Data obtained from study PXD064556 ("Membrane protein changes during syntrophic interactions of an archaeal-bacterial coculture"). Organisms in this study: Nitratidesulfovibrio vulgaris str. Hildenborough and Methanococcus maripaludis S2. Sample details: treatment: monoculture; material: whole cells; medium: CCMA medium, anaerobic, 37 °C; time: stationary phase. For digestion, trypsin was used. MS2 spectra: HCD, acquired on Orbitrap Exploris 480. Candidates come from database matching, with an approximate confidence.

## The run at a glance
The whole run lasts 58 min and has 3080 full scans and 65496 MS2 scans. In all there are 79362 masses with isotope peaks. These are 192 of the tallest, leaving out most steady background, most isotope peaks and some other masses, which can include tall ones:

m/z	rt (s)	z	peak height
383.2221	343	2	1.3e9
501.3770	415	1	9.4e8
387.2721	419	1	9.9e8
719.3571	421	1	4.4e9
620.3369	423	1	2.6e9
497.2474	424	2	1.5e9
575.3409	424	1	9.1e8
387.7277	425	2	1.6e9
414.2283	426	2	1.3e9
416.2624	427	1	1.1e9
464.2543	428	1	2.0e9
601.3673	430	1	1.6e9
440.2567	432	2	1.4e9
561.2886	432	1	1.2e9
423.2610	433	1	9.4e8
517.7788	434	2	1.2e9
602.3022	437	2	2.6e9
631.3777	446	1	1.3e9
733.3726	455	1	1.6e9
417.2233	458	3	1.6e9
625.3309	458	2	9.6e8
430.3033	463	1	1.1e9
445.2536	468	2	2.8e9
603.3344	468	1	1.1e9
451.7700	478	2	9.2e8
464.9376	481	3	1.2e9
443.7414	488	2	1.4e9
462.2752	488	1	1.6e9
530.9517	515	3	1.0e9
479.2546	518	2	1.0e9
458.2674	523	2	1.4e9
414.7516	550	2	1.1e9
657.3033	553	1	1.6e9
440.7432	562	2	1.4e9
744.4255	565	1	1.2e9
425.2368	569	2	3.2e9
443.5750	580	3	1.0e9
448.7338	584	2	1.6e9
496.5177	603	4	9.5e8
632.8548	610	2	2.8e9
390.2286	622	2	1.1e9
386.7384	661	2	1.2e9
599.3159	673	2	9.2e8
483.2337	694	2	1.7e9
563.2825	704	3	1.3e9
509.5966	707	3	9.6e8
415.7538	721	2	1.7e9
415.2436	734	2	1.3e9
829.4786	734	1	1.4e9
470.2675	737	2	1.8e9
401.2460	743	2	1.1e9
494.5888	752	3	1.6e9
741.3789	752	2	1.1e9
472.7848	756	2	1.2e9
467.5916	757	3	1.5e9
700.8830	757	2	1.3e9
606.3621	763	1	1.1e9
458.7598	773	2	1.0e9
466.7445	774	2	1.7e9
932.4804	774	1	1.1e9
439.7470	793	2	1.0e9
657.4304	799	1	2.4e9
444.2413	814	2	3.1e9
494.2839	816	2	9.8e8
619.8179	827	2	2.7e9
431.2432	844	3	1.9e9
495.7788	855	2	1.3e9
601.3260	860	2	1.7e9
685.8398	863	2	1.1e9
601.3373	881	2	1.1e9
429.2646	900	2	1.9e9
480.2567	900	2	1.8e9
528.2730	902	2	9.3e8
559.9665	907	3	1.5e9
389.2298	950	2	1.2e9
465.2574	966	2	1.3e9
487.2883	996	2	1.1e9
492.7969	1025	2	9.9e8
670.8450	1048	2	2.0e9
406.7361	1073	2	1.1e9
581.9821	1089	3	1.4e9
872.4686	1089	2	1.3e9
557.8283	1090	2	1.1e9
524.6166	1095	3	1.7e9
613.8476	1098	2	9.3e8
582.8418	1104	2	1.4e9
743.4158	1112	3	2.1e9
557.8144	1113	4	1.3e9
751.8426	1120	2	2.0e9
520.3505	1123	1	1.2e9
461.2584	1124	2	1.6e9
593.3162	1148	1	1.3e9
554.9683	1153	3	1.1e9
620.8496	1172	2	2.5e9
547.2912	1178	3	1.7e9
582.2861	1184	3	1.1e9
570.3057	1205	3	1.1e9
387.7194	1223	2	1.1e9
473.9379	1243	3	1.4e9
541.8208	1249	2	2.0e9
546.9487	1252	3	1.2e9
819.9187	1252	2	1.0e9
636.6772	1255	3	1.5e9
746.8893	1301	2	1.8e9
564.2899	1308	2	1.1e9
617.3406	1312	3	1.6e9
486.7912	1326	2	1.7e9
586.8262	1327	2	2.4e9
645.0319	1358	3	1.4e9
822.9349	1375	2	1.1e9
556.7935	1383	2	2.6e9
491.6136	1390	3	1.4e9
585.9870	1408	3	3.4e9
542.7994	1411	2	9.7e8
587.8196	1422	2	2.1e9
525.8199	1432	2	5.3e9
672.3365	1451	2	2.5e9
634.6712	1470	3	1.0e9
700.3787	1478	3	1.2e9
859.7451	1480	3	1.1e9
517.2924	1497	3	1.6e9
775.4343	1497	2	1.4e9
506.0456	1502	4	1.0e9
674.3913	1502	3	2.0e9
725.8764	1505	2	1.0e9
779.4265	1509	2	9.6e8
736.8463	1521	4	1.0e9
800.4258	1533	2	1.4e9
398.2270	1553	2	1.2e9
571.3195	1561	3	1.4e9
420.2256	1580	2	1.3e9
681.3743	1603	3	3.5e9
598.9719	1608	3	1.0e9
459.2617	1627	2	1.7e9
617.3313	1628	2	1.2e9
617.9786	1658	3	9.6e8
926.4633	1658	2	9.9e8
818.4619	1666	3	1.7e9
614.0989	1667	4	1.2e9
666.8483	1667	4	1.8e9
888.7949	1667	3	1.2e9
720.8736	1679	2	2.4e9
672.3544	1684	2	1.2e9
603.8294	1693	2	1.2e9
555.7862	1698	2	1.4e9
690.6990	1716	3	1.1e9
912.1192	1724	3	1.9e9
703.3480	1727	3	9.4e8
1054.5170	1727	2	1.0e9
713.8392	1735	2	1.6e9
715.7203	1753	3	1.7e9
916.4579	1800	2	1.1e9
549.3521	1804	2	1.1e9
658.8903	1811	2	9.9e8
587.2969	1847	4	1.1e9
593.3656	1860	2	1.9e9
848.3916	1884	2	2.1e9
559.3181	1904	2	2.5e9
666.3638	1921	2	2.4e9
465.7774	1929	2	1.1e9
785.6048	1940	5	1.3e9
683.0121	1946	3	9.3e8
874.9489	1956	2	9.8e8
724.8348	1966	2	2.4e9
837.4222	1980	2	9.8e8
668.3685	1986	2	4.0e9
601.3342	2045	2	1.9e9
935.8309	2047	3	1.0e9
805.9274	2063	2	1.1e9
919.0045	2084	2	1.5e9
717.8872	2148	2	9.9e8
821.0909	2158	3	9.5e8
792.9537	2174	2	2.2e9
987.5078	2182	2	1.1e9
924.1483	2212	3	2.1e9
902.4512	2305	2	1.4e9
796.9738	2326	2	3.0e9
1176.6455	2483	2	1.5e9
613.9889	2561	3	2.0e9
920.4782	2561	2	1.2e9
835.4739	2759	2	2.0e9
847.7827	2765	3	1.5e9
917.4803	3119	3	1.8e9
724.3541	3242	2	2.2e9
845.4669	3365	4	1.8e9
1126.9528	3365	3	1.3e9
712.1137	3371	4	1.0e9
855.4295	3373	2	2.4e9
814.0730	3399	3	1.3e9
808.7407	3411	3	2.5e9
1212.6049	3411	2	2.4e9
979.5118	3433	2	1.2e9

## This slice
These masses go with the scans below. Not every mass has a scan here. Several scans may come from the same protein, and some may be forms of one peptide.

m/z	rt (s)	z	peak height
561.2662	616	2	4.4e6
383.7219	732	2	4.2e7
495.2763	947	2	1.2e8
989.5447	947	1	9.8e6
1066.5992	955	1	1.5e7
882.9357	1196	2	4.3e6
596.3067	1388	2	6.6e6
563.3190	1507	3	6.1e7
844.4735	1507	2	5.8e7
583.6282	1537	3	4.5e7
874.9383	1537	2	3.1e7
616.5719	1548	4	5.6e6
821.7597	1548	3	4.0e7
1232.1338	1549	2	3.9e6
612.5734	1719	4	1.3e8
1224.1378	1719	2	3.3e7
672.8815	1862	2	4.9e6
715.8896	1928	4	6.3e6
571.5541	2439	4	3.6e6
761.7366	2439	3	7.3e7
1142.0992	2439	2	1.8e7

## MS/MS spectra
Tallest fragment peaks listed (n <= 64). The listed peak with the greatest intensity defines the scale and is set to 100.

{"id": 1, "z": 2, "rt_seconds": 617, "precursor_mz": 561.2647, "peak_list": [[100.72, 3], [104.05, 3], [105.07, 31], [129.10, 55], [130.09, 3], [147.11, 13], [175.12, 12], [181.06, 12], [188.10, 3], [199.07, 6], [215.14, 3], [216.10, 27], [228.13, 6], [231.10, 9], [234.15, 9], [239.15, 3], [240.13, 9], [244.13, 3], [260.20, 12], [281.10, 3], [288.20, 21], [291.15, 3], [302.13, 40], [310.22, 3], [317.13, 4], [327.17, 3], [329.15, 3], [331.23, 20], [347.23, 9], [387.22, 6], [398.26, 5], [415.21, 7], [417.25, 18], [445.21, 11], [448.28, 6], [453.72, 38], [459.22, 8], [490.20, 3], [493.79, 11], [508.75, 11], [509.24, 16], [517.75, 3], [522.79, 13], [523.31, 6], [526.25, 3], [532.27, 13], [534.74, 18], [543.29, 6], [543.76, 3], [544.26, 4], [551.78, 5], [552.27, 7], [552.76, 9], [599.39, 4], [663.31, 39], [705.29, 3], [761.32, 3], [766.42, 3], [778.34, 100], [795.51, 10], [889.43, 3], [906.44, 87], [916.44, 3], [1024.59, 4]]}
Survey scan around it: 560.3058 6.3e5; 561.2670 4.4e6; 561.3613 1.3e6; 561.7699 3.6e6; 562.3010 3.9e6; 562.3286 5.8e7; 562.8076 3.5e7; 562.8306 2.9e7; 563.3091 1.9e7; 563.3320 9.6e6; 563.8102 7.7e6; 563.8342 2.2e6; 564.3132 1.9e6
Likeliest peptide: SQKDMDELR
Confidence in the match: 45%
Alternatives: SQKDMDEIR [45%]
Explained peaks (first sequence): 175.12 -> y1 | 288.20 -> y2 | 417.25 -> y3 | 532.27 -> y4 | 663.31 -> y5 | 778.34 -> y6 | 906.44 -> y7 | 453.72 -> y7 2+ | 517.75 -> y8 2+ | 216.10 -> b2 | 459.22 -> b4 | 705.29 -> b6 | 445.21 -> y7-NH3 2+ | 508.75 -> y8-H2O 2+ | 509.24 -> y8-NH3 2+ | 199.07 -> b2-NH3 | 327.17 -> b3-NH3 | 188.10 -> a2 | 552.27 -> p-H2O 2+ | 552.76 -> p-NH3 2+ | 244.13 -> int KD | 104.05 -> imm M

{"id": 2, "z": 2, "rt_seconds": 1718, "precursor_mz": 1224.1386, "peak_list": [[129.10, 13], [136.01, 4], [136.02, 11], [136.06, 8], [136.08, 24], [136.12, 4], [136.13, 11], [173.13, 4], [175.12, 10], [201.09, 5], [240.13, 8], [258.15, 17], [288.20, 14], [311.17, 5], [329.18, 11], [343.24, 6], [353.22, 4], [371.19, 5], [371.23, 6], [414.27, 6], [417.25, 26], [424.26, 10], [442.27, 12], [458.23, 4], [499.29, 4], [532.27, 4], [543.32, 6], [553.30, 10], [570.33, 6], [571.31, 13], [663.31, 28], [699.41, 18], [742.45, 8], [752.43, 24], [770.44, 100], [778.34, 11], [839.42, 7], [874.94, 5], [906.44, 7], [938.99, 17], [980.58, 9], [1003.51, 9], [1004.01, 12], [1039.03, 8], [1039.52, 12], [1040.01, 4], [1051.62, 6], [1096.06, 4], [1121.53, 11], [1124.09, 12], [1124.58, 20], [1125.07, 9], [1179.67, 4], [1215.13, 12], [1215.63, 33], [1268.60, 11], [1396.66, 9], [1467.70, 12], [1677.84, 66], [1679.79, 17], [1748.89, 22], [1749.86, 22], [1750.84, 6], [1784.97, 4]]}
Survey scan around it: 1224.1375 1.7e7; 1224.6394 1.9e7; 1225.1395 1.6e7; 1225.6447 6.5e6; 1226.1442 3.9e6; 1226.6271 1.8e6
Likeliest peptide: SIGLAEKAPIAQFSQKDMDELR
Confidence in the match: 50%
Alternatives: SIGLAEKAPIAQFSQKDMDEIR [50%]
Explained peaks (first sequence): 175.12 -> y1 | 288.20 -> y2 | 417.25 -> y3 | 532.27 -> y4 | 663.31 -> y5 | 778.34 -> y6 | 906.44 -> y7 | 1121.53 -> y9 | 1268.60 -> y10 | 1396.66 -> y11 | 1467.70 -> y12 | 1677.84 -> y14 | 839.42 -> y14 2+ | 874.94 -> y15 2+ | 938.99 -> y16 2+ | 1003.51 -> y17 2+ | 1039.03 -> y18 2+ | 1124.09 -> y20 2+ | 258.15 -> b3 | 371.23 -> b4 | 442.27 -> b5 | 571.31 -> b6 | 699.41 -> b7 | 770.44 -> b8 | 980.58 -> b10 | 1051.62 -> b11 | 1179.67 -> b12 | 1784.97 -> b17 | 240.13 -> b3-H2O | 353.22 -> b4-H2O | 424.26 -> b5-H2O | 553.30 -> b6-H2O | 752.43 -> b8-H2O | 173.13 -> a2 | 343.24 -> a4 | 414.27 -> a5 | 543.32 -> a6 | 742.45 -> a8 | 1215.13 -> p-H2O 2+ | 1215.63 -> p-NH3 2+ | 201.09 -> int AE | 311.17 -> int AEK-H2O | 329.18 -> int AEK | 1004.01 -> y17 2+ isotope | 1039.52 -> y18 2+ isotope

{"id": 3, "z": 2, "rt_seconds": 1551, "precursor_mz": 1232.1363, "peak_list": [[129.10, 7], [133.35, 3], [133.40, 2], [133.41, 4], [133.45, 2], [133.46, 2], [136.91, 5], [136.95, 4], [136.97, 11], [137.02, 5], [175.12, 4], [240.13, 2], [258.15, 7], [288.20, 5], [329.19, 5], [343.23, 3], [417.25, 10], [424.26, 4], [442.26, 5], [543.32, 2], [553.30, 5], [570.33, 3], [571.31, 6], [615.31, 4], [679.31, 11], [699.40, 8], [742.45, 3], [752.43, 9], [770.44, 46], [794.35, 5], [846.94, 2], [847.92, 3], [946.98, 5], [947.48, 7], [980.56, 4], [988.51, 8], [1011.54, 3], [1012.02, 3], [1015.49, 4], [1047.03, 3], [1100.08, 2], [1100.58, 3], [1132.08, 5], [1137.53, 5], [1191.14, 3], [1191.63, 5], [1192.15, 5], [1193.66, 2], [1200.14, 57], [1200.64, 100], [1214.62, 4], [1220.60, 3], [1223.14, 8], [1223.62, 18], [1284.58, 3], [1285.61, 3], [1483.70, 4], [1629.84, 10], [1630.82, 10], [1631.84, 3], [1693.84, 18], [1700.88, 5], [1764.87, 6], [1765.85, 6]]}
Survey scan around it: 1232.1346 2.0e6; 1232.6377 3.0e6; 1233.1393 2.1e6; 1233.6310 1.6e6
Likeliest peptide: SIGLAEKAPIAQFSQKDM(+15.99)DELR
Confidence in the match: 50%
Alternatives: SIGLAEKAPIAQFSQKDM(+15.99)DEIR [50%]
Explained peaks (first sequence): 175.12 -> y1 | 288.20 -> y2 | 417.25 -> y3 | 679.31 -> y5 | 794.35 -> y6 | 1137.53 -> y9 | 1284.58 -> y10 | 1483.70 -> y12 | 1693.84 -> y14 | 1764.87 -> y15 | 946.98 -> y16 2+ | 1047.03 -> y18 2+ | 1132.08 -> y20 2+ | 258.15 -> b3 | 442.26 -> b5 | 571.31 -> b6 | 699.40 -> b7 | 770.44 -> b8 | 980.56 -> b10 | 615.31 -> y5-CH4SO | 1220.60 -> y10-CH4SO | 1629.84 -> y14-CH4SO | 1100.08 -> y20-CH4SO 2+ | 240.13 -> b3-H2O | 424.26 -> b5-H2O | 553.30 -> b6-H2O | 752.43 -> b8-H2O | 1015.49 -> b19-NH3 2+ | 543.32 -> a6 | 742.45 -> a8 | 1200.14 -> p-CH4SO 2+ | 1223.14 -> p-H2O 2+ | 1223.62 -> p-NH3 2+ | 329.19 -> int AEK | 947.48 -> y16 2+ isotope | 1100.58 -> y20-CH4SO 2+ isotope | 1200.64 -> p-CH4SO 2+ isotope

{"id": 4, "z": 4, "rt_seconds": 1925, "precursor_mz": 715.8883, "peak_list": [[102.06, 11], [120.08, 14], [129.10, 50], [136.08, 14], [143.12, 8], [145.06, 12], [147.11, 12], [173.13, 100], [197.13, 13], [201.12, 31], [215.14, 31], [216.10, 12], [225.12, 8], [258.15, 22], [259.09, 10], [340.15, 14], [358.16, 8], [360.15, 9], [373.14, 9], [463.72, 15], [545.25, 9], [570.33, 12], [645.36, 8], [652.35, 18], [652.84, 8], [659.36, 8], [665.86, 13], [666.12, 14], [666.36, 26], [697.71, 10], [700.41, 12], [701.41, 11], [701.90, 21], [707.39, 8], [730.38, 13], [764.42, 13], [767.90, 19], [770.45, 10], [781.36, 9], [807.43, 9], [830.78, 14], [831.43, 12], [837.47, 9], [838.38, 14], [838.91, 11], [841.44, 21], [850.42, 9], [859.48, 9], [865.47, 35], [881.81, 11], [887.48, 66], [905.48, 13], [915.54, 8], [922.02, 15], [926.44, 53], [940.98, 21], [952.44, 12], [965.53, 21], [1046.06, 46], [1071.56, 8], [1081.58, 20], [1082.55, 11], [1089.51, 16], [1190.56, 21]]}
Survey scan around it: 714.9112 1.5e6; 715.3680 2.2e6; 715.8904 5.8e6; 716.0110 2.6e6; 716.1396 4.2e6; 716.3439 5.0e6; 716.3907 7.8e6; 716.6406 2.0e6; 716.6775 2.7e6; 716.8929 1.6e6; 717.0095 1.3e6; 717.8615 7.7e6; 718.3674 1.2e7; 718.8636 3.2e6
Likeliest peptide: SIGLAEKAPIAQFSQKDMDELRTLAK
Confidence in the match: 30%
Alternatives: SIGLAEKAPIAQFSQKDMDEIRTIAK [30%]; SIGLAEKAPIAQFSQKDMDEIRTLAK [30%]
Explained peaks (first sequence): 147.11 -> y1 | 767.90 -> y13 2+ | 841.44 -> y14 2+ | 905.48 -> y15 2+ | 940.98 -> y16 2+ | 1046.06 -> y18 2+ | 697.71 -> y18 3+ | 1081.58 -> y19 2+ | 830.78 -> y22 3+ | 887.48 -> y24 3+ | 665.86 -> y24 4+ | 201.12 -> b2 | 258.15 -> b3 | 770.45 -> b8 | 707.39 -> b14 2+ | 881.81 -> b24 3+ | 129.10 -> y1-H2O | 173.13 -> a2 | 102.06 -> imm E | 120.08 -> imm F | 666.12 -> y24 4+ isotope
Likely interfering peptide: ELDLNEEITYPIHDMGEK/3 at m/z 716.01, with 358.16 -> b3 | 926.44 -> y8 | 1089.51 -> y9 | 1190.56 -> y10

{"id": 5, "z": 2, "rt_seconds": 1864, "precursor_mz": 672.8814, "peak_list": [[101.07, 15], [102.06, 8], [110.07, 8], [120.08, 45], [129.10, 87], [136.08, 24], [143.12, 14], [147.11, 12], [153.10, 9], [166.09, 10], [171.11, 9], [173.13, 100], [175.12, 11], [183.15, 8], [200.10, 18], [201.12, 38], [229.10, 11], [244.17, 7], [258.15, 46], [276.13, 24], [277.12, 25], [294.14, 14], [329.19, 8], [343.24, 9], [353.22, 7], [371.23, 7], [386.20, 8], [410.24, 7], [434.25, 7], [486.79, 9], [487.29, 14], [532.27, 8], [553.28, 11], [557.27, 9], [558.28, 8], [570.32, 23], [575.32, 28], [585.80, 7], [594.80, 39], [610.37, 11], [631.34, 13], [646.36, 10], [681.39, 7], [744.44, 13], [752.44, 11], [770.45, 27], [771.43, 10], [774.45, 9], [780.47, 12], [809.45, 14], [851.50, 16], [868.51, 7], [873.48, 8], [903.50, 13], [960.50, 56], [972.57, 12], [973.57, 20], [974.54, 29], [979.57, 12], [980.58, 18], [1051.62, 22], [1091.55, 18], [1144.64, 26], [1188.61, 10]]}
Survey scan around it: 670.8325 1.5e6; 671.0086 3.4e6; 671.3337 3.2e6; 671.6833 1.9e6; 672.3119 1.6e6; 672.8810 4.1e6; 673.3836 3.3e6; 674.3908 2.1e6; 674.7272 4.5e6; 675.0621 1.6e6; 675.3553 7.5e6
Likeliest peptide: SIGLAEKAPIAQF
Confidence in the match: 99%
Explained peaks: 166.09 -> y1 | 294.14 -> y2 | 575.32 -> y5 | 646.36 -> y6 | 774.45 -> y7 | 903.50 -> y8 | 974.54 -> y9 | 1144.64 -> y11 | 201.12 -> b2 | 258.15 -> b3 | 371.23 -> b4 | 770.45 -> b8 | 434.25 -> b9 2+ | 980.58 -> b10 | 1051.62 -> b11 | 276.13 -> y2-H2O | 277.12 -> y2-NH3 | 353.22 -> b4-H2O | 681.39 -> b7-H2O | 752.44 -> b8-H2O | 173.13 -> a2 | 143.12 -> int IG-CO | 171.11 -> int IG | 200.10 -> int AQ | 329.19 -> int AEK | 410.24 -> int PIAQ | 101.07 -> imm Q | 102.06 -> imm E | 120.08 -> imm F

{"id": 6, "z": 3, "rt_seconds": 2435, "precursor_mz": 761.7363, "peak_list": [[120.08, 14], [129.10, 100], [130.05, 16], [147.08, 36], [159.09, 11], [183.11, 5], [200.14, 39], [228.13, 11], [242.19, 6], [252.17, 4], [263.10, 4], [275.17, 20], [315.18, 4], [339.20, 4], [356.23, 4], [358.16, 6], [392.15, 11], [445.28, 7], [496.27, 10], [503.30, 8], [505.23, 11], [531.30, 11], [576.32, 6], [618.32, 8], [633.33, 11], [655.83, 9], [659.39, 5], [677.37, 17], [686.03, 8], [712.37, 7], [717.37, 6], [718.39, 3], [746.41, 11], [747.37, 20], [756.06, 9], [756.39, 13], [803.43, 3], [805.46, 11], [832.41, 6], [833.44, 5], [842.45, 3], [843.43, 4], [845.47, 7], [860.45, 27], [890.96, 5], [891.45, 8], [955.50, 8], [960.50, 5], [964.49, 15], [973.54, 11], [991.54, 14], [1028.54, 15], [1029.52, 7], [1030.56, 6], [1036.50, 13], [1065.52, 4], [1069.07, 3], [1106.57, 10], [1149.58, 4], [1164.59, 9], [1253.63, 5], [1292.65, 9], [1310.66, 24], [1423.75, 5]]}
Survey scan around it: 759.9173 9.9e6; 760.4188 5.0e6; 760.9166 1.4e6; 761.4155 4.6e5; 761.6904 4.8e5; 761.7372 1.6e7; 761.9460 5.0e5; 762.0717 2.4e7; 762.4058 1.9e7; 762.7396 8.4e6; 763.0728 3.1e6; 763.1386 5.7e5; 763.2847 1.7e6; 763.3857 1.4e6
Likeliest peptide: NLKFDELIGFDWKTMGLKQ
Confidence in the match: 99%
Explained peaks: 147.08 -> y1 | 275.17 -> y2 | 445.28 -> y4 | 576.32 -> y5 | 677.37 -> y6 | 805.46 -> y7 | 991.54 -> y8 | 496.27 -> y8 2+ | 1106.57 -> y9 | 1253.63 -> y10 | 1310.66 -> y11 | 655.83 -> y11 2+ | 1423.75 -> y12 | 712.37 -> y12 2+ | 833.44 -> y14 2+ | 890.96 -> y15 2+ | 964.49 -> y16 2+ | 1028.54 -> y17 2+ | 686.03 -> y17 3+ | 228.13 -> b2 | 356.23 -> b3 | 503.30 -> b4 | 618.32 -> b5 | 747.37 -> b6 | 860.45 -> b7 | 973.54 -> b8 | 1030.56 -> b9 | 1292.65 -> b11 | 1069.07 -> b18 2+ | 130.05 -> y1-NH3 | 339.20 -> b3-NH3 | 842.45 -> b7-H2O | 843.43 -> b7-NH3 | 200.14 -> a2 | 756.06 -> p-NH3 3+ | 242.19 -> int LK | 263.10 -> int FD | 315.18 -> int WK | 358.16 -> int DEL | 392.15 -> int FDE | 505.23 -> int FDEL | 120.08 -> imm F | 159.09 -> imm W | 756.39 -> p-NH3 3+ isotope | 891.45 -> y15 2+ isotope

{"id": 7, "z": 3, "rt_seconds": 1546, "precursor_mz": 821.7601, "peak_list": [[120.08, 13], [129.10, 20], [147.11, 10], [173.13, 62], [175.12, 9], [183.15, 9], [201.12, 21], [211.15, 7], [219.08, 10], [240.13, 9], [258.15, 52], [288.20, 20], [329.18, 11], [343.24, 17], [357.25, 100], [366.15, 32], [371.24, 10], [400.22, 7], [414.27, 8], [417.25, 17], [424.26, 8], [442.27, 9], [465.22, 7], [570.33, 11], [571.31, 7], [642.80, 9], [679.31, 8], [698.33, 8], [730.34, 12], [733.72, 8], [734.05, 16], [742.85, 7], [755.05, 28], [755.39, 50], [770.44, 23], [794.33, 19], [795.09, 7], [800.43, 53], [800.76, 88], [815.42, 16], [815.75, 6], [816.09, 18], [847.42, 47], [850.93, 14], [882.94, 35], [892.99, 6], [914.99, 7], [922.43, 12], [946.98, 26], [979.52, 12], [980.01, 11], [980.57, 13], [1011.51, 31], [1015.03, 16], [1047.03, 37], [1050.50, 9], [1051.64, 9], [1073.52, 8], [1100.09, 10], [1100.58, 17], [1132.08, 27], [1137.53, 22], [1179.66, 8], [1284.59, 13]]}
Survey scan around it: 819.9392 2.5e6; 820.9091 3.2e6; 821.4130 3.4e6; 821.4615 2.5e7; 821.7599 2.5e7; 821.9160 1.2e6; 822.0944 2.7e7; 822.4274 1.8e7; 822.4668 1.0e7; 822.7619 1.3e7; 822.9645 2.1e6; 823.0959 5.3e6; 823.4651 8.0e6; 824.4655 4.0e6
Likeliest peptide: SIGLAEKAPIAQFSQKDM(+15.99)DELR
Confidence in the match: 50%
Alternatives: SIGLAEKAPIAQFSQKDM(+15.99)DEIR [50%]
Explained peaks (first sequence): 175.12 -> y1 | 288.20 -> y2 | 417.25 -> y3 | 679.31 -> y5 | 794.33 -> y6 | 922.43 -> y7 | 1050.50 -> y8 | 1137.53 -> y9 | 1284.59 -> y10 | 642.80 -> y10 2+ | 847.42 -> y14 2+ | 882.94 -> y15 2+ | 946.98 -> y16 2+ | 1011.51 -> y17 2+ | 1047.03 -> y18 2+ | 1132.08 -> y20 2+ | 755.05 -> y20 3+ | 201.12 -> b2 | 258.15 -> b3 | 442.27 -> b5 | 571.31 -> b6 | 770.44 -> b8 | 980.57 -> b10 | 1179.66 -> b12 | 892.99 -> b17 2+ | 400.22 -> y3-NH3 | 730.34 -> y6-CH4SO | 1073.52 -> y9-CH4SO | 815.42 -> y14-CH4SO 2+ | 850.93 -> y15-CH4SO 2+ | 914.99 -> y16-CH4SO 2+ | 1015.03 -> y18-CH4SO 2+ | 240.13 -> b3-H2O | 424.26 -> b5-H2O | 173.13 -> a2 | 414.27 -> a5 | 800.43 -> p-CH4SO 3+ | 815.75 -> p-H2O 3+ | 816.09 -> p-NH3 3+ | 183.15 -> int PI-CO | 211.15 -> int PI | 329.18 -> int AEK | 120.08 -> imm F | 755.39 -> y20 3+ isotope | 800.76 -> p-CH4SO 3+ isotope

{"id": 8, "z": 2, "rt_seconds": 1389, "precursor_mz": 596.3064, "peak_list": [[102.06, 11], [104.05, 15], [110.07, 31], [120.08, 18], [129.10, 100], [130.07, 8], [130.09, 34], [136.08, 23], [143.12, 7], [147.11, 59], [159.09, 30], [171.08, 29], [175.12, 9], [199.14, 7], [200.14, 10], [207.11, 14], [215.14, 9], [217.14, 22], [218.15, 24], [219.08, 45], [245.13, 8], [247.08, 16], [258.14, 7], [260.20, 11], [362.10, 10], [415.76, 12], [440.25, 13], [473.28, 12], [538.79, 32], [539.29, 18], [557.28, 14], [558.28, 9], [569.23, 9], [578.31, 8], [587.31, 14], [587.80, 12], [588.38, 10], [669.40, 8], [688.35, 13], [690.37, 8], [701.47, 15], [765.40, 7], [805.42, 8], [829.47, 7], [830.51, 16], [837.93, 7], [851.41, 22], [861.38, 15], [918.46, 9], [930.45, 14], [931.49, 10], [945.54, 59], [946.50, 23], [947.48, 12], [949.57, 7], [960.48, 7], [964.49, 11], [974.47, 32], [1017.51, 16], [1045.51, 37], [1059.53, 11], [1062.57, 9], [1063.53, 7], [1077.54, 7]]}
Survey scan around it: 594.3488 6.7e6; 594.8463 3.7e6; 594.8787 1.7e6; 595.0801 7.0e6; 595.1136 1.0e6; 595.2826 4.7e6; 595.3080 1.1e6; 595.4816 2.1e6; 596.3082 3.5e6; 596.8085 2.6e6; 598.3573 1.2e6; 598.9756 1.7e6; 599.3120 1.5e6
Likeliest peptide: DMDELRTLAK
Confidence in the match: 35%
Alternatives: DMDEIRTIAK [30%]; DMDEIRTLAK [30%]
Explained peaks (first sequence): 147.11 -> y1 | 218.15 -> y2 | 588.38 -> y5 | 701.47 -> y6 | 830.51 -> y7 | 415.76 -> y7 2+ | 945.54 -> y8 | 473.28 -> y8 2+ | 538.79 -> y9 2+ | 247.08 -> b2 | 362.10 -> b3 | 861.38 -> b7 | 974.47 -> b8 | 1045.51 -> b9 | 129.10 -> y1-H2O | 130.09 -> y1-NH3 | 200.14 -> y2-H2O | 219.08 -> a2 | 1017.51 -> a9 | 587.31 -> p-H2O 2+ | 587.80 -> p-NH3 2+ | 215.14 -> int TL | 102.06 -> imm E | 104.05 -> imm M

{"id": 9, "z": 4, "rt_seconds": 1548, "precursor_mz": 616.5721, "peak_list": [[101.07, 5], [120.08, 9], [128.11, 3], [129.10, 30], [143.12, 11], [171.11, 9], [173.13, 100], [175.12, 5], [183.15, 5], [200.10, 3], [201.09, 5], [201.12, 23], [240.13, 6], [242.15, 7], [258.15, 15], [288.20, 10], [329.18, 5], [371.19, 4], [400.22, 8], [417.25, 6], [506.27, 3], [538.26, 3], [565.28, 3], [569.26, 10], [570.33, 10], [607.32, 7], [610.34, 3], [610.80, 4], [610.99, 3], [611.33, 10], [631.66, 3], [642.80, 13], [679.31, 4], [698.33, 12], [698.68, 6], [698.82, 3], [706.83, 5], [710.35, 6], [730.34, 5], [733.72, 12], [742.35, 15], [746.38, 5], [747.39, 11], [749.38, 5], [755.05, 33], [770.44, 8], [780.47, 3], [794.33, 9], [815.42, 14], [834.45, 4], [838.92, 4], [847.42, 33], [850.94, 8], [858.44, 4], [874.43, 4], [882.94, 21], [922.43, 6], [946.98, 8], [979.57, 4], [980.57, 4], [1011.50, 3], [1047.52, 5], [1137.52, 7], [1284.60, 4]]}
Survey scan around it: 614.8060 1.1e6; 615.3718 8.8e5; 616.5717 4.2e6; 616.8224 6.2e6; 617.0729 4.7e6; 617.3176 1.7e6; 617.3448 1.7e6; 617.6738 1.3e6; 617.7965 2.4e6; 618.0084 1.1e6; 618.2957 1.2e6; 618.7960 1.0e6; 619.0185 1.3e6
Likeliest peptide: SIGLAEKAPIAQFSQKDM(+15.99)DELR
Confidence in the match: 50%
Alternatives: SIGLAEKAPIAQFSQKDM(+15.99)DEIR [50%]
Explained peaks (first sequence): 175.12 -> y1 | 288.20 -> y2 | 417.25 -> y3 | 679.31 -> y5 | 794.33 -> y6 | 922.43 -> y7 | 1137.52 -> y9 | 569.26 -> y9 2+ | 1284.60 -> y10 | 642.80 -> y10 2+ | 706.83 -> y11 2+ | 742.35 -> y12 2+ | 847.42 -> y14 2+ | 565.28 -> y14 3+ | 882.94 -> y15 2+ | 946.98 -> y16 2+ | 631.66 -> y16 3+ | 1011.50 -> y17 2+ | 755.05 -> y20 3+ | 201.12 -> b2 | 258.15 -> b3 | 770.44 -> b8 | 980.57 -> b10 | 400.22 -> y3-NH3 | 730.34 -> y6-CH4SO | 858.44 -> y7-CH4SO | 610.80 -> y10-CH4SO 2+ | 710.35 -> y12-CH4SO 2+ | 815.42 -> y14-CH4SO 2+ | 240.13 -> b3-H2O | 173.13 -> a2 | 143.12 -> int IG-CO | 171.11 -> int IG | 200.10 -> int AQ | 201.09 -> int AE | 242.15 -> int GLA | 329.18 -> int AEK | 101.07 -> imm Q | 120.08 -> imm F

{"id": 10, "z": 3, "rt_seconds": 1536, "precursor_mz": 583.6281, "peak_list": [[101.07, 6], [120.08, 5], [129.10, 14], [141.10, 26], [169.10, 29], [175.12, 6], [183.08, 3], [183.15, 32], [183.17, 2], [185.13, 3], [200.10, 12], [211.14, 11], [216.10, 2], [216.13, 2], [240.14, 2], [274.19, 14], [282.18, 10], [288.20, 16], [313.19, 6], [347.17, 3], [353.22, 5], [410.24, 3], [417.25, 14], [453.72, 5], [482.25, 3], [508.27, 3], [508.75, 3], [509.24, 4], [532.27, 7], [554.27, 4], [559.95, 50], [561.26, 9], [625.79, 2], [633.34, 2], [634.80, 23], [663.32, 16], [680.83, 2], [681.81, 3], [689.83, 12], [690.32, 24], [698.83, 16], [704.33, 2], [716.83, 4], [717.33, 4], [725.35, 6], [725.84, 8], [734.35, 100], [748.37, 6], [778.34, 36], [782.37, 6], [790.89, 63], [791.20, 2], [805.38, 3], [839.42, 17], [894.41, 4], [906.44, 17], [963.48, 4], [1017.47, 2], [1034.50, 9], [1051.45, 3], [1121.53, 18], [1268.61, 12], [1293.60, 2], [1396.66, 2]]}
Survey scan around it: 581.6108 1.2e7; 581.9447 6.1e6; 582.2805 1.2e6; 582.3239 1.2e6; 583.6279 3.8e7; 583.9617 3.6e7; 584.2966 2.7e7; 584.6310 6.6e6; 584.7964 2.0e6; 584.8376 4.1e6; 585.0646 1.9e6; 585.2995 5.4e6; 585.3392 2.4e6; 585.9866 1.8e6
Likeliest peptide: APIAQFSQKDMDELR
Confidence in the match: 50%
Alternatives: APIAQFSQKDMDEIR [50%]
Explained peaks (first sequence): 175.12 -> y1 | 288.20 -> y2 | 417.25 -> y3 | 532.27 -> y4 | 663.32 -> y5 | 778.34 -> y6 | 906.44 -> y7 | 453.72 -> y7 2+ | 1034.50 -> y8 | 1121.53 -> y9 | 561.26 -> y9 2+ | 1268.61 -> y10 | 634.80 -> y10 2+ | 1396.66 -> y11 | 698.83 -> y11 2+ | 734.35 -> y12 2+ | 790.89 -> y13 2+ | 839.42 -> y14 2+ | 559.95 -> y14 3+ | 169.10 -> b2 | 282.18 -> b3 | 353.22 -> b4 | 1017.47 -> y8-NH3 | 509.24 -> y8-NH3 2+ | 625.79 -> y10-H2O 2+ | 689.83 -> y11-H2O 2+ | 690.32 -> y11-NH3 2+ | 725.35 -> y12-H2O 2+ | 725.84 -> y12-NH3 2+ | 782.37 -> y13-NH3 2+ | 141.10 -> a2 | 183.15 -> int PI-CO | 185.13 -> int IA | 200.10 -> int AQ | 211.14 -> int PI | 216.10 -> int SQ | 313.19 -> int IAQ | 347.17 -> int AQF | 410.24 -> int PIAQ | 101.07 -> imm Q | 120.08 -> imm F

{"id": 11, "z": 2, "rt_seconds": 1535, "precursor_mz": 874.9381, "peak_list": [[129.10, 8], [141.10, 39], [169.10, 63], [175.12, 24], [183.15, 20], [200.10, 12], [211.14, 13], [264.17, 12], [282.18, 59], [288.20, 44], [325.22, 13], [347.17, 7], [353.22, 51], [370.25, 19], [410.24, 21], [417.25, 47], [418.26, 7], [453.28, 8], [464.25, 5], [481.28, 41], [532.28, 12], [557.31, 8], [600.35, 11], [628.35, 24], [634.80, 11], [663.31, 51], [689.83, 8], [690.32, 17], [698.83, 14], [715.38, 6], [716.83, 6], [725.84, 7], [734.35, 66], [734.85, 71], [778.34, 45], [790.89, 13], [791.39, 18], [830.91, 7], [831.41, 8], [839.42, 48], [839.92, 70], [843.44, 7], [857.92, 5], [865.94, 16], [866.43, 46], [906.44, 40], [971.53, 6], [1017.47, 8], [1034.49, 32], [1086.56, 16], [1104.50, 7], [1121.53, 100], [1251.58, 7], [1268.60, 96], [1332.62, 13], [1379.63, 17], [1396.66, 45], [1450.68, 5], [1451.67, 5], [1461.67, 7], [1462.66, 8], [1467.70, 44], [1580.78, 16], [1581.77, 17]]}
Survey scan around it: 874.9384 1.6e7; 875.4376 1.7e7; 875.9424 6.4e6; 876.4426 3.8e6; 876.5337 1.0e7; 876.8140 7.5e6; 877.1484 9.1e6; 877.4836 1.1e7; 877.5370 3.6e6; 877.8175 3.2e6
Likeliest peptide: APIAQFSQKDMDELR
Confidence in the match: 50%
Alternatives: APIAQFSQKDMDEIR [50%]
Explained peaks (first sequence): 175.12 -> y1 | 288.20 -> y2 | 417.25 -> y3 | 532.28 -> y4 | 663.31 -> y5 | 778.34 -> y6 | 906.44 -> y7 | 1034.49 -> y8 | 1121.53 -> y9 | 1268.60 -> y10 | 634.80 -> y10 2+ | 1396.66 -> y11 | 698.83 -> y11 2+ | 1467.70 -> y12 | 734.35 -> y12 2+ | 1580.78 -> y13 | 790.89 -> y13 2+ | 839.42 -> y14 2+ | 169.10 -> b2 | 282.18 -> b3 | 353.22 -> b4 | 481.28 -> b5 | 628.35 -> b6 | 715.38 -> b7 | 843.44 -> b8 | 971.53 -> b9 | 1086.56 -> b10 | 1332.62 -> b12 | 1461.67 -> b13 | 1017.47 -> y8-NH3 | 1104.50 -> y9-NH3 | 1251.58 -> y10-NH3 | 1379.63 -> y11-NH3 | 689.83 -> y11-H2O 2+ | 690.32 -> y11-NH3 2+ | 1450.68 -> y12-NH3 | 725.84 -> y12-NH3 2+ | 264.17 -> b3-H2O | 464.25 -> b5-NH3 | 141.10 -> a2 | 325.22 -> a4 | 453.28 -> a5 | 600.35 -> a6 | 865.94 -> p-H2O 2+ | 866.43 -> p-NH3 2+ | 183.15 -> int PI-CO | 200.10 -> int AQ | 211.14 -> int PI | 347.17 -> int AQF | 410.24 -> int PIAQ | 557.31 -> int PIAQF | 734.85 -> y12 2+ isotope | 791.39 -> y13 2+ isotope | 839.92 -> y14 2+ isotope | 1451.67 -> y12-NH3 isotope | 1462.66 -> b13 isotope | 1581.77 -> y13 isotope

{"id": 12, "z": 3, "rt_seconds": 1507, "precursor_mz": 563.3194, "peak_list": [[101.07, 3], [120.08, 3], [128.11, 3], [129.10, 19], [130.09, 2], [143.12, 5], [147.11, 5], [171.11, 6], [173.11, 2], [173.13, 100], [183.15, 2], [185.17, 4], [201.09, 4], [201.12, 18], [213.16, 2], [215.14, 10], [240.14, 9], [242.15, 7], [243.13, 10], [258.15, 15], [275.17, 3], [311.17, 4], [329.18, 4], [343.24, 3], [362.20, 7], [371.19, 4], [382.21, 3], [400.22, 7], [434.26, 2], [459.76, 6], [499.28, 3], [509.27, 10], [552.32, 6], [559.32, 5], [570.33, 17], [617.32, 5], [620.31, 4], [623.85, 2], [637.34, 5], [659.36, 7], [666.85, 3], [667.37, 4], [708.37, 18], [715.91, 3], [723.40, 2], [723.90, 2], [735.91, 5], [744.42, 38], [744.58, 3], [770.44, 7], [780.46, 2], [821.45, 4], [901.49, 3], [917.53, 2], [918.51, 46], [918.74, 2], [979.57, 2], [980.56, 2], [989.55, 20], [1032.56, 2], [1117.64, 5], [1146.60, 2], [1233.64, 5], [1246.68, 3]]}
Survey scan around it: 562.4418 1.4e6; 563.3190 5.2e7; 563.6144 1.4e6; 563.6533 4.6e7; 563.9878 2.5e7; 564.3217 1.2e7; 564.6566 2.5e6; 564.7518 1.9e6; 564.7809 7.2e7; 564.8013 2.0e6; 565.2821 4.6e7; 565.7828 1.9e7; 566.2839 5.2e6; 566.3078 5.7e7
Against scan 5, this peptide measures about 343.19 Da heavier. Recurring here: scan 5's b2, b3, b8 and b9 2+. Shifted by that mass: that scan's y1 to 509.27 (y4 here), y2 to 637.34 (y5 here), y5 to 918.51 (y8 here), y6 to 989.55 (y9 here), y7 to 1117.64 (y10 here).
Likeliest peptide: SIGLAEKAPIAQFSQK
Confidence in the match: 99%
Explained peaks: 147.11 -> y1 | 275.17 -> y2 | 362.20 -> y3 | 509.27 -> y4 | 637.34 -> y5 | 708.37 -> y6 | 821.45 -> y7 | 918.51 -> y8 | 459.76 -> y8 2+ | 989.55 -> y9 | 1117.64 -> y10 | 559.32 -> y10 2+ | 1246.68 -> y11 | 623.85 -> y11 2+ | 659.36 -> y12 2+ | 715.91 -> y13 2+ | 744.42 -> y14 2+ | 201.12 -> b2 | 258.15 -> b3 | 770.44 -> b8 | 434.26 -> b9 2+ | 129.10 -> y1-H2O | 130.09 -> y1-NH3 | 620.31 -> y5-NH3 | 901.49 -> y8-NH3 | 735.91 -> y14-NH3 2+ | 240.14 -> b3-H2O | 173.13 -> a2 | 143.12 -> int IG-CO | 171.11 -> int IG | 201.09 -> int AE | 242.15 -> int GLA | 311.17 -> int AEK-H2O | 329.18 -> int AEK | 371.19 -> int GLAE | 400.22 -> int AEKA | 101.07 -> imm Q | 120.08 -> imm F

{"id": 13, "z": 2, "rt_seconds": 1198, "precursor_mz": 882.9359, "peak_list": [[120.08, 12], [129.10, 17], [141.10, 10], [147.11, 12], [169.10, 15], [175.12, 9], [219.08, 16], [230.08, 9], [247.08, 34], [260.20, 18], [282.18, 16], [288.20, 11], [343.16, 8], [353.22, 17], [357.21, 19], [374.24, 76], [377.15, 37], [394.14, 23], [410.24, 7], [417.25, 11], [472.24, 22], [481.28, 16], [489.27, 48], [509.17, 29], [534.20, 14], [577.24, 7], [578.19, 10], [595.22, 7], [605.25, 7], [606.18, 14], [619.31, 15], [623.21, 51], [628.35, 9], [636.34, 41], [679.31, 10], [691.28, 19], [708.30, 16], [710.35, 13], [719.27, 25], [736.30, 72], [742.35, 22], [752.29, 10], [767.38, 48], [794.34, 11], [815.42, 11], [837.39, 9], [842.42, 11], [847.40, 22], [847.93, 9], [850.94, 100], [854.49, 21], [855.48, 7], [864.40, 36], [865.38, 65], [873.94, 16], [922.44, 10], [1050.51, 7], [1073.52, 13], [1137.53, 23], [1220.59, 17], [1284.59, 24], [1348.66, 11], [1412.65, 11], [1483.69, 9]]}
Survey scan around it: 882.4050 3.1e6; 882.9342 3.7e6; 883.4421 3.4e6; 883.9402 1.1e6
Likeliest peptide: APIAQFSQKDM(+15.99)DELR
Confidence in the match: 50%
Alternatives: APIAQFSQKDM(+15.99)DEIR [50%]
Explained peaks (first sequence): 175.12 -> y1 | 288.20 -> y2 | 417.25 -> y3 | 679.31 -> y5 | 794.34 -> y6 | 922.44 -> y7 | 1137.53 -> y9 | 1284.59 -> y10 | 1412.65 -> y11 | 1483.69 -> y12 | 742.35 -> y12 2+ | 847.40 -> y14 2+ | 169.10 -> b2 | 282.18 -> b3 | 353.22 -> b4 | 481.28 -> b5 | 628.35 -> b6 | 1073.52 -> y9-CH4SO | 1220.59 -> y10-CH4SO | 1348.66 -> y11-CH4SO | 710.35 -> y12-CH4SO 2+ | 815.42 -> y14-CH4SO 2+ | 141.10 -> a2 | 850.94 -> p-CH4SO 2+ | 873.94 -> p-H2O 2+ | 410.24 -> int PIAQ | 120.08 -> imm F

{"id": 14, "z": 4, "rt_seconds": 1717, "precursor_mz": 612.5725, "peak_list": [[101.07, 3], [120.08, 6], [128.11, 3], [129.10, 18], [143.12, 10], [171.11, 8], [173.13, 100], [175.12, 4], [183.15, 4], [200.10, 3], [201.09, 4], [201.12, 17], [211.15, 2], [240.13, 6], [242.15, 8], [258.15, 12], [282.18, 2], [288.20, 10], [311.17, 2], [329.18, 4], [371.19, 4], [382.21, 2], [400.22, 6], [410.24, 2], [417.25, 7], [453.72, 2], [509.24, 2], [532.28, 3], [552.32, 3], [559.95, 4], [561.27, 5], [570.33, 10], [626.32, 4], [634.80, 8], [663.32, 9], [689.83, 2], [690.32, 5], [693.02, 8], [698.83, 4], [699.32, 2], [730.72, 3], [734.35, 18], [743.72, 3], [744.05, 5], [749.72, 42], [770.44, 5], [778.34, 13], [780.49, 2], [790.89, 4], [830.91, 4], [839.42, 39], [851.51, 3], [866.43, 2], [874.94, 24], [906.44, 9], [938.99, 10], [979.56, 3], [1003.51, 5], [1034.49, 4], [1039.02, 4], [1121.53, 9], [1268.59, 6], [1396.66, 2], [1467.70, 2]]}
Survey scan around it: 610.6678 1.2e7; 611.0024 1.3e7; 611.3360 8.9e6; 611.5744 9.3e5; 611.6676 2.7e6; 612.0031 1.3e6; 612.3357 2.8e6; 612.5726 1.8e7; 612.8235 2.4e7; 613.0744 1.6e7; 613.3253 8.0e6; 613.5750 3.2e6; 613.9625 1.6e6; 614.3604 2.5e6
Likeliest peptide: SIGLAEKAPIAQFSQKDMDELR
Confidence in the match: 50%
Alternatives: SIGLAEKAPIAQFSQKDMDEIR [50%]
Explained peaks (first sequence): 175.12 -> y1 | 288.20 -> y2 | 417.25 -> y3 | 532.28 -> y4 | 663.32 -> y5 | 778.34 -> y6 | 906.44 -> y7 | 453.72 -> y7 2+ | 1034.49 -> y8 | 1121.53 -> y9 | 561.27 -> y9 2+ | 1268.59 -> y10 | 634.80 -> y10 2+ | 1396.66 -> y11 | 698.83 -> y11 2+ | 1467.70 -> y12 | 734.35 -> y12 2+ | 790.89 -> y13 2+ | 839.42 -> y14 2+ | 559.95 -> y14 3+ | 874.94 -> y15 2+ | 938.99 -> y16 2+ | 626.32 -> y16 3+ | 1003.51 -> y17 2+ | 1039.02 -> y18 2+ | 693.02 -> y18 3+ | 730.72 -> y19 3+ | 749.72 -> y20 3+ | 201.12 -> b2 | 258.15 -> b3 | 770.44 -> b8 | 400.22 -> y3-NH3 | 509.24 -> y8-NH3 2+ | 689.83 -> y11-H2O 2+ | 690.32 -> y11-NH3 2+ | 830.91 -> y14-NH3 2+ | 866.43 -> y15-NH3 2+ | 240.13 -> b3-H2O | 173.13 -> a2 | 143.12 -> int IG-CO | 171.11 -> int IG | 183.15 -> int PI-CO | 200.10 -> int AQ | 201.09 -> int AE | 211.15 -> int PI | 242.15 -> int GLA | 282.18 -> int API | 311.17 -> int AEK-H2O | 329.18 -> int AEK | 101.07 -> imm Q | 120.08 -> imm F

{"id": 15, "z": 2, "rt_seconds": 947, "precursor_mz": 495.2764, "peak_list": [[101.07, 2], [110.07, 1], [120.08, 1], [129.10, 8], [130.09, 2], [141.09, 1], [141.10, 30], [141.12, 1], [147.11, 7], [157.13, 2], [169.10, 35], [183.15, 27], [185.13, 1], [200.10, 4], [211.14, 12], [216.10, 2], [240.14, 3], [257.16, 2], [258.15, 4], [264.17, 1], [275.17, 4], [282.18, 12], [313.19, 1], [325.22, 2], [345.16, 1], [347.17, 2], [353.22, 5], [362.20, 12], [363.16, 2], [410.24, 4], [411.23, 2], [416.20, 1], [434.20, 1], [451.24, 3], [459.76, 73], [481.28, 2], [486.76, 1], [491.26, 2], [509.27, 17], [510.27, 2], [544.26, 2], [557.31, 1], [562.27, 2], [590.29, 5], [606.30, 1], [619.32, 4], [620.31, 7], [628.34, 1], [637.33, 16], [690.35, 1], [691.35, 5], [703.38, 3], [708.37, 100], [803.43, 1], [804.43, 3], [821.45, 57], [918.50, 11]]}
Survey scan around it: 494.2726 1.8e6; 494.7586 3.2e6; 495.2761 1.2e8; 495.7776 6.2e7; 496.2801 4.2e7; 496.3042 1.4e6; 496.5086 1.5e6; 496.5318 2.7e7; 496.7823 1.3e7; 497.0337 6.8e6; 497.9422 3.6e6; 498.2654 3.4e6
Compared with scan 12, the neutral mass is about 698.40 Da lighter. Shared peaks include that scan's y2, y3, y4, y5, y6, y7, y8 and y8 2+.
Likeliest peptide: APIAQFSQK
Confidence in the match: 99%
Explained peaks: 147.11 -> y1 | 275.17 -> y2 | 362.20 -> y3 | 509.27 -> y4 | 637.33 -> y5 | 708.37 -> y6 | 821.45 -> y7 | 411.23 -> y7 2+ | 918.50 -> y8 | 459.76 -> y8 2+ | 169.10 -> b2 | 282.18 -> b3 | 353.22 -> b4 | 481.28 -> b5 | 129.10 -> y1-H2O | 130.09 -> y1-NH3 | 257.16 -> y2-H2O | 258.15 -> y2-NH3 | 491.26 -> y4-H2O | 619.32 -> y5-H2O | 620.31 -> y5-NH3 | 691.35 -> y6-NH3 | 804.43 -> y7-NH3 | 451.24 -> y8-NH3 2+ | 264.17 -> b3-H2O | 141.10 -> a2 | 325.22 -> a4 | 486.76 -> p-NH3 2+ | 157.13 -> int IA-CO | 183.15 -> int PI-CO | 185.13 -> int IA | 200.10 -> int AQ | 211.14 -> int PI | 216.10 -> int SQ | 313.19 -> int IAQ | 347.17 -> int AQF | 363.16 -> int QFS | 410.24 -> int PIAQ | 434.20 -> int AQFS | 557.31 -> int PIAQF | 101.07 -> imm Q | 120.08 -> imm F

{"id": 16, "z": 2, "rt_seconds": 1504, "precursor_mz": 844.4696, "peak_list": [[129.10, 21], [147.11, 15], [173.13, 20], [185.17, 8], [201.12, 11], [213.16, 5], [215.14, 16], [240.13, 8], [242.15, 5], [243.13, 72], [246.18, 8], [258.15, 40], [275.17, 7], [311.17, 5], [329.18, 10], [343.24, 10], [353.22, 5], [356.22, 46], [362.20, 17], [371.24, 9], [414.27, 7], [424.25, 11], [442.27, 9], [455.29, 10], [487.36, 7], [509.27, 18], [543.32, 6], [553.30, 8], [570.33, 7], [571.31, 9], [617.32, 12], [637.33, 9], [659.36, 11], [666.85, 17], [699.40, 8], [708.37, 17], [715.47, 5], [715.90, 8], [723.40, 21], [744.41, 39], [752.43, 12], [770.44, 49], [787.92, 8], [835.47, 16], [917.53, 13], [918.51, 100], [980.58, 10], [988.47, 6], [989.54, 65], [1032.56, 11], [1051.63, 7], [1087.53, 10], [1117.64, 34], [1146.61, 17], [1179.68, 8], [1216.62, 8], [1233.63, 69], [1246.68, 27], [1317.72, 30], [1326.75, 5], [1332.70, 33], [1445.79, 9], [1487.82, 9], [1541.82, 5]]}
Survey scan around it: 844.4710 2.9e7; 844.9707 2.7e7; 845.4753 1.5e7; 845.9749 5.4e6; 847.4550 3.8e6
The same neutral mass as scan 12, at another charge and at about the same time. The peaks in common include that scan's y6, y8, y9, y10, y11, y12 2+, y13 2+ and y14 2+.
Likeliest peptide: SIGLAEKAPIAQFSQK
Confidence in the match: 90%
Explained peaks: 147.11 -> y1 | 275.17 -> y2 | 362.20 -> y3 | 509.27 -> y4 | 637.33 -> y5 | 708.37 -> y6 | 918.51 -> y8 | 989.54 -> y9 | 1117.64 -> y10 | 1246.68 -> y11 | 1317.72 -> y12 | 659.36 -> y12 2+ | 715.90 -> y13 2+ | 1487.82 -> y14 | 744.41 -> y14 2+ | 201.12 -> b2 | 258.15 -> b3 | 442.27 -> b5 | 571.31 -> b6 | 699.40 -> b7 | 770.44 -> b8 | 980.58 -> b10 | 1051.63 -> b11 | 1179.68 -> b12 | 1326.75 -> b13 | 1541.82 -> b15 | 129.10 -> y1-H2O | 240.13 -> b3-H2O | 353.22 -> b4-H2O | 424.25 -> b5-H2O | 553.30 -> b6-H2O | 752.43 -> b8-H2O | 173.13 -> a2 | 414.27 -> a5 | 543.32 -> a6 | 835.47 -> p-H2O 2+ | 242.15 -> int GLA | 311.17 -> int AEK-H2O | 329.18 -> int AEK

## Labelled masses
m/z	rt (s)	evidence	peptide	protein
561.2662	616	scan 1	SQKDMDELR (I or L uncertain)	hdrC2
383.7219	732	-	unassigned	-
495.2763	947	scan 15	APIAQFSQK	hdrC2
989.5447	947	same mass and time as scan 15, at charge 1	APIAQFSQK	hdrC2
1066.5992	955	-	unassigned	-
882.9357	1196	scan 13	APIAQFSQKDM(+15.99)DELR (I or L uncertain)	hdrC2
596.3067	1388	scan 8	DMDELRTLAK (I or L uncertain)	hdrC2
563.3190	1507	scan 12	SIGLAEKAPIAQFSQK	hdrC2
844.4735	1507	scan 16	SIGLAEKAPIAQFSQK	hdrC2
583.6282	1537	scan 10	APIAQFSQKDMDELR (I or L uncertain)	hdrC2
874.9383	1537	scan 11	APIAQFSQKDMDELR (I or L uncertain)	hdrC2
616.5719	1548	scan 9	SIGLAEKAPIAQFSQKDM(+15.99)DELR (I or L uncertain)	hdrC2
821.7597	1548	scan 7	SIGLAEKAPIAQFSQKDM(+15.99)DELR (I or L uncertain)	hdrC2
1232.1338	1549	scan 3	SIGLAEKAPIAQFSQKDM(+15.99)DELR (I or L uncertain)	hdrC2
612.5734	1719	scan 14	SIGLAEKAPIAQFSQKDMDELR (I or L uncertain)	hdrC2
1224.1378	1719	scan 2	SIGLAEKAPIAQFSQKDMDELR (I or L uncertain)	hdrC2
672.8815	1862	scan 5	SIGLAEKAPIAQF	hdrC2
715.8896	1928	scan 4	SIGLAEKAPIAQFSQKDMDELRTLAK (I or L uncertain)	hdrC2
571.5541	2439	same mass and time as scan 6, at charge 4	NLKFDELIGFDWKTMGLKQ	hdrC2
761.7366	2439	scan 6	NLKFDELIGFDWKTMGLKQ	hdrC2
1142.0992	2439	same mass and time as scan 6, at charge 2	NLKFDELIGFDWKTMGLKQ	hdrC2

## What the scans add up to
- Scans 1, 2, 3, 4, 5, 6, 7, 8, 9, 10, 11, 12, 13, 14, 15 and 16: 9 peptides of H(2)/formate:CoB-CoM heterodisulfide,ferredoxin reductase subunit C2 (hdrC2, Q6LYD7). These scans cover residues 140-184 of its 184 residues.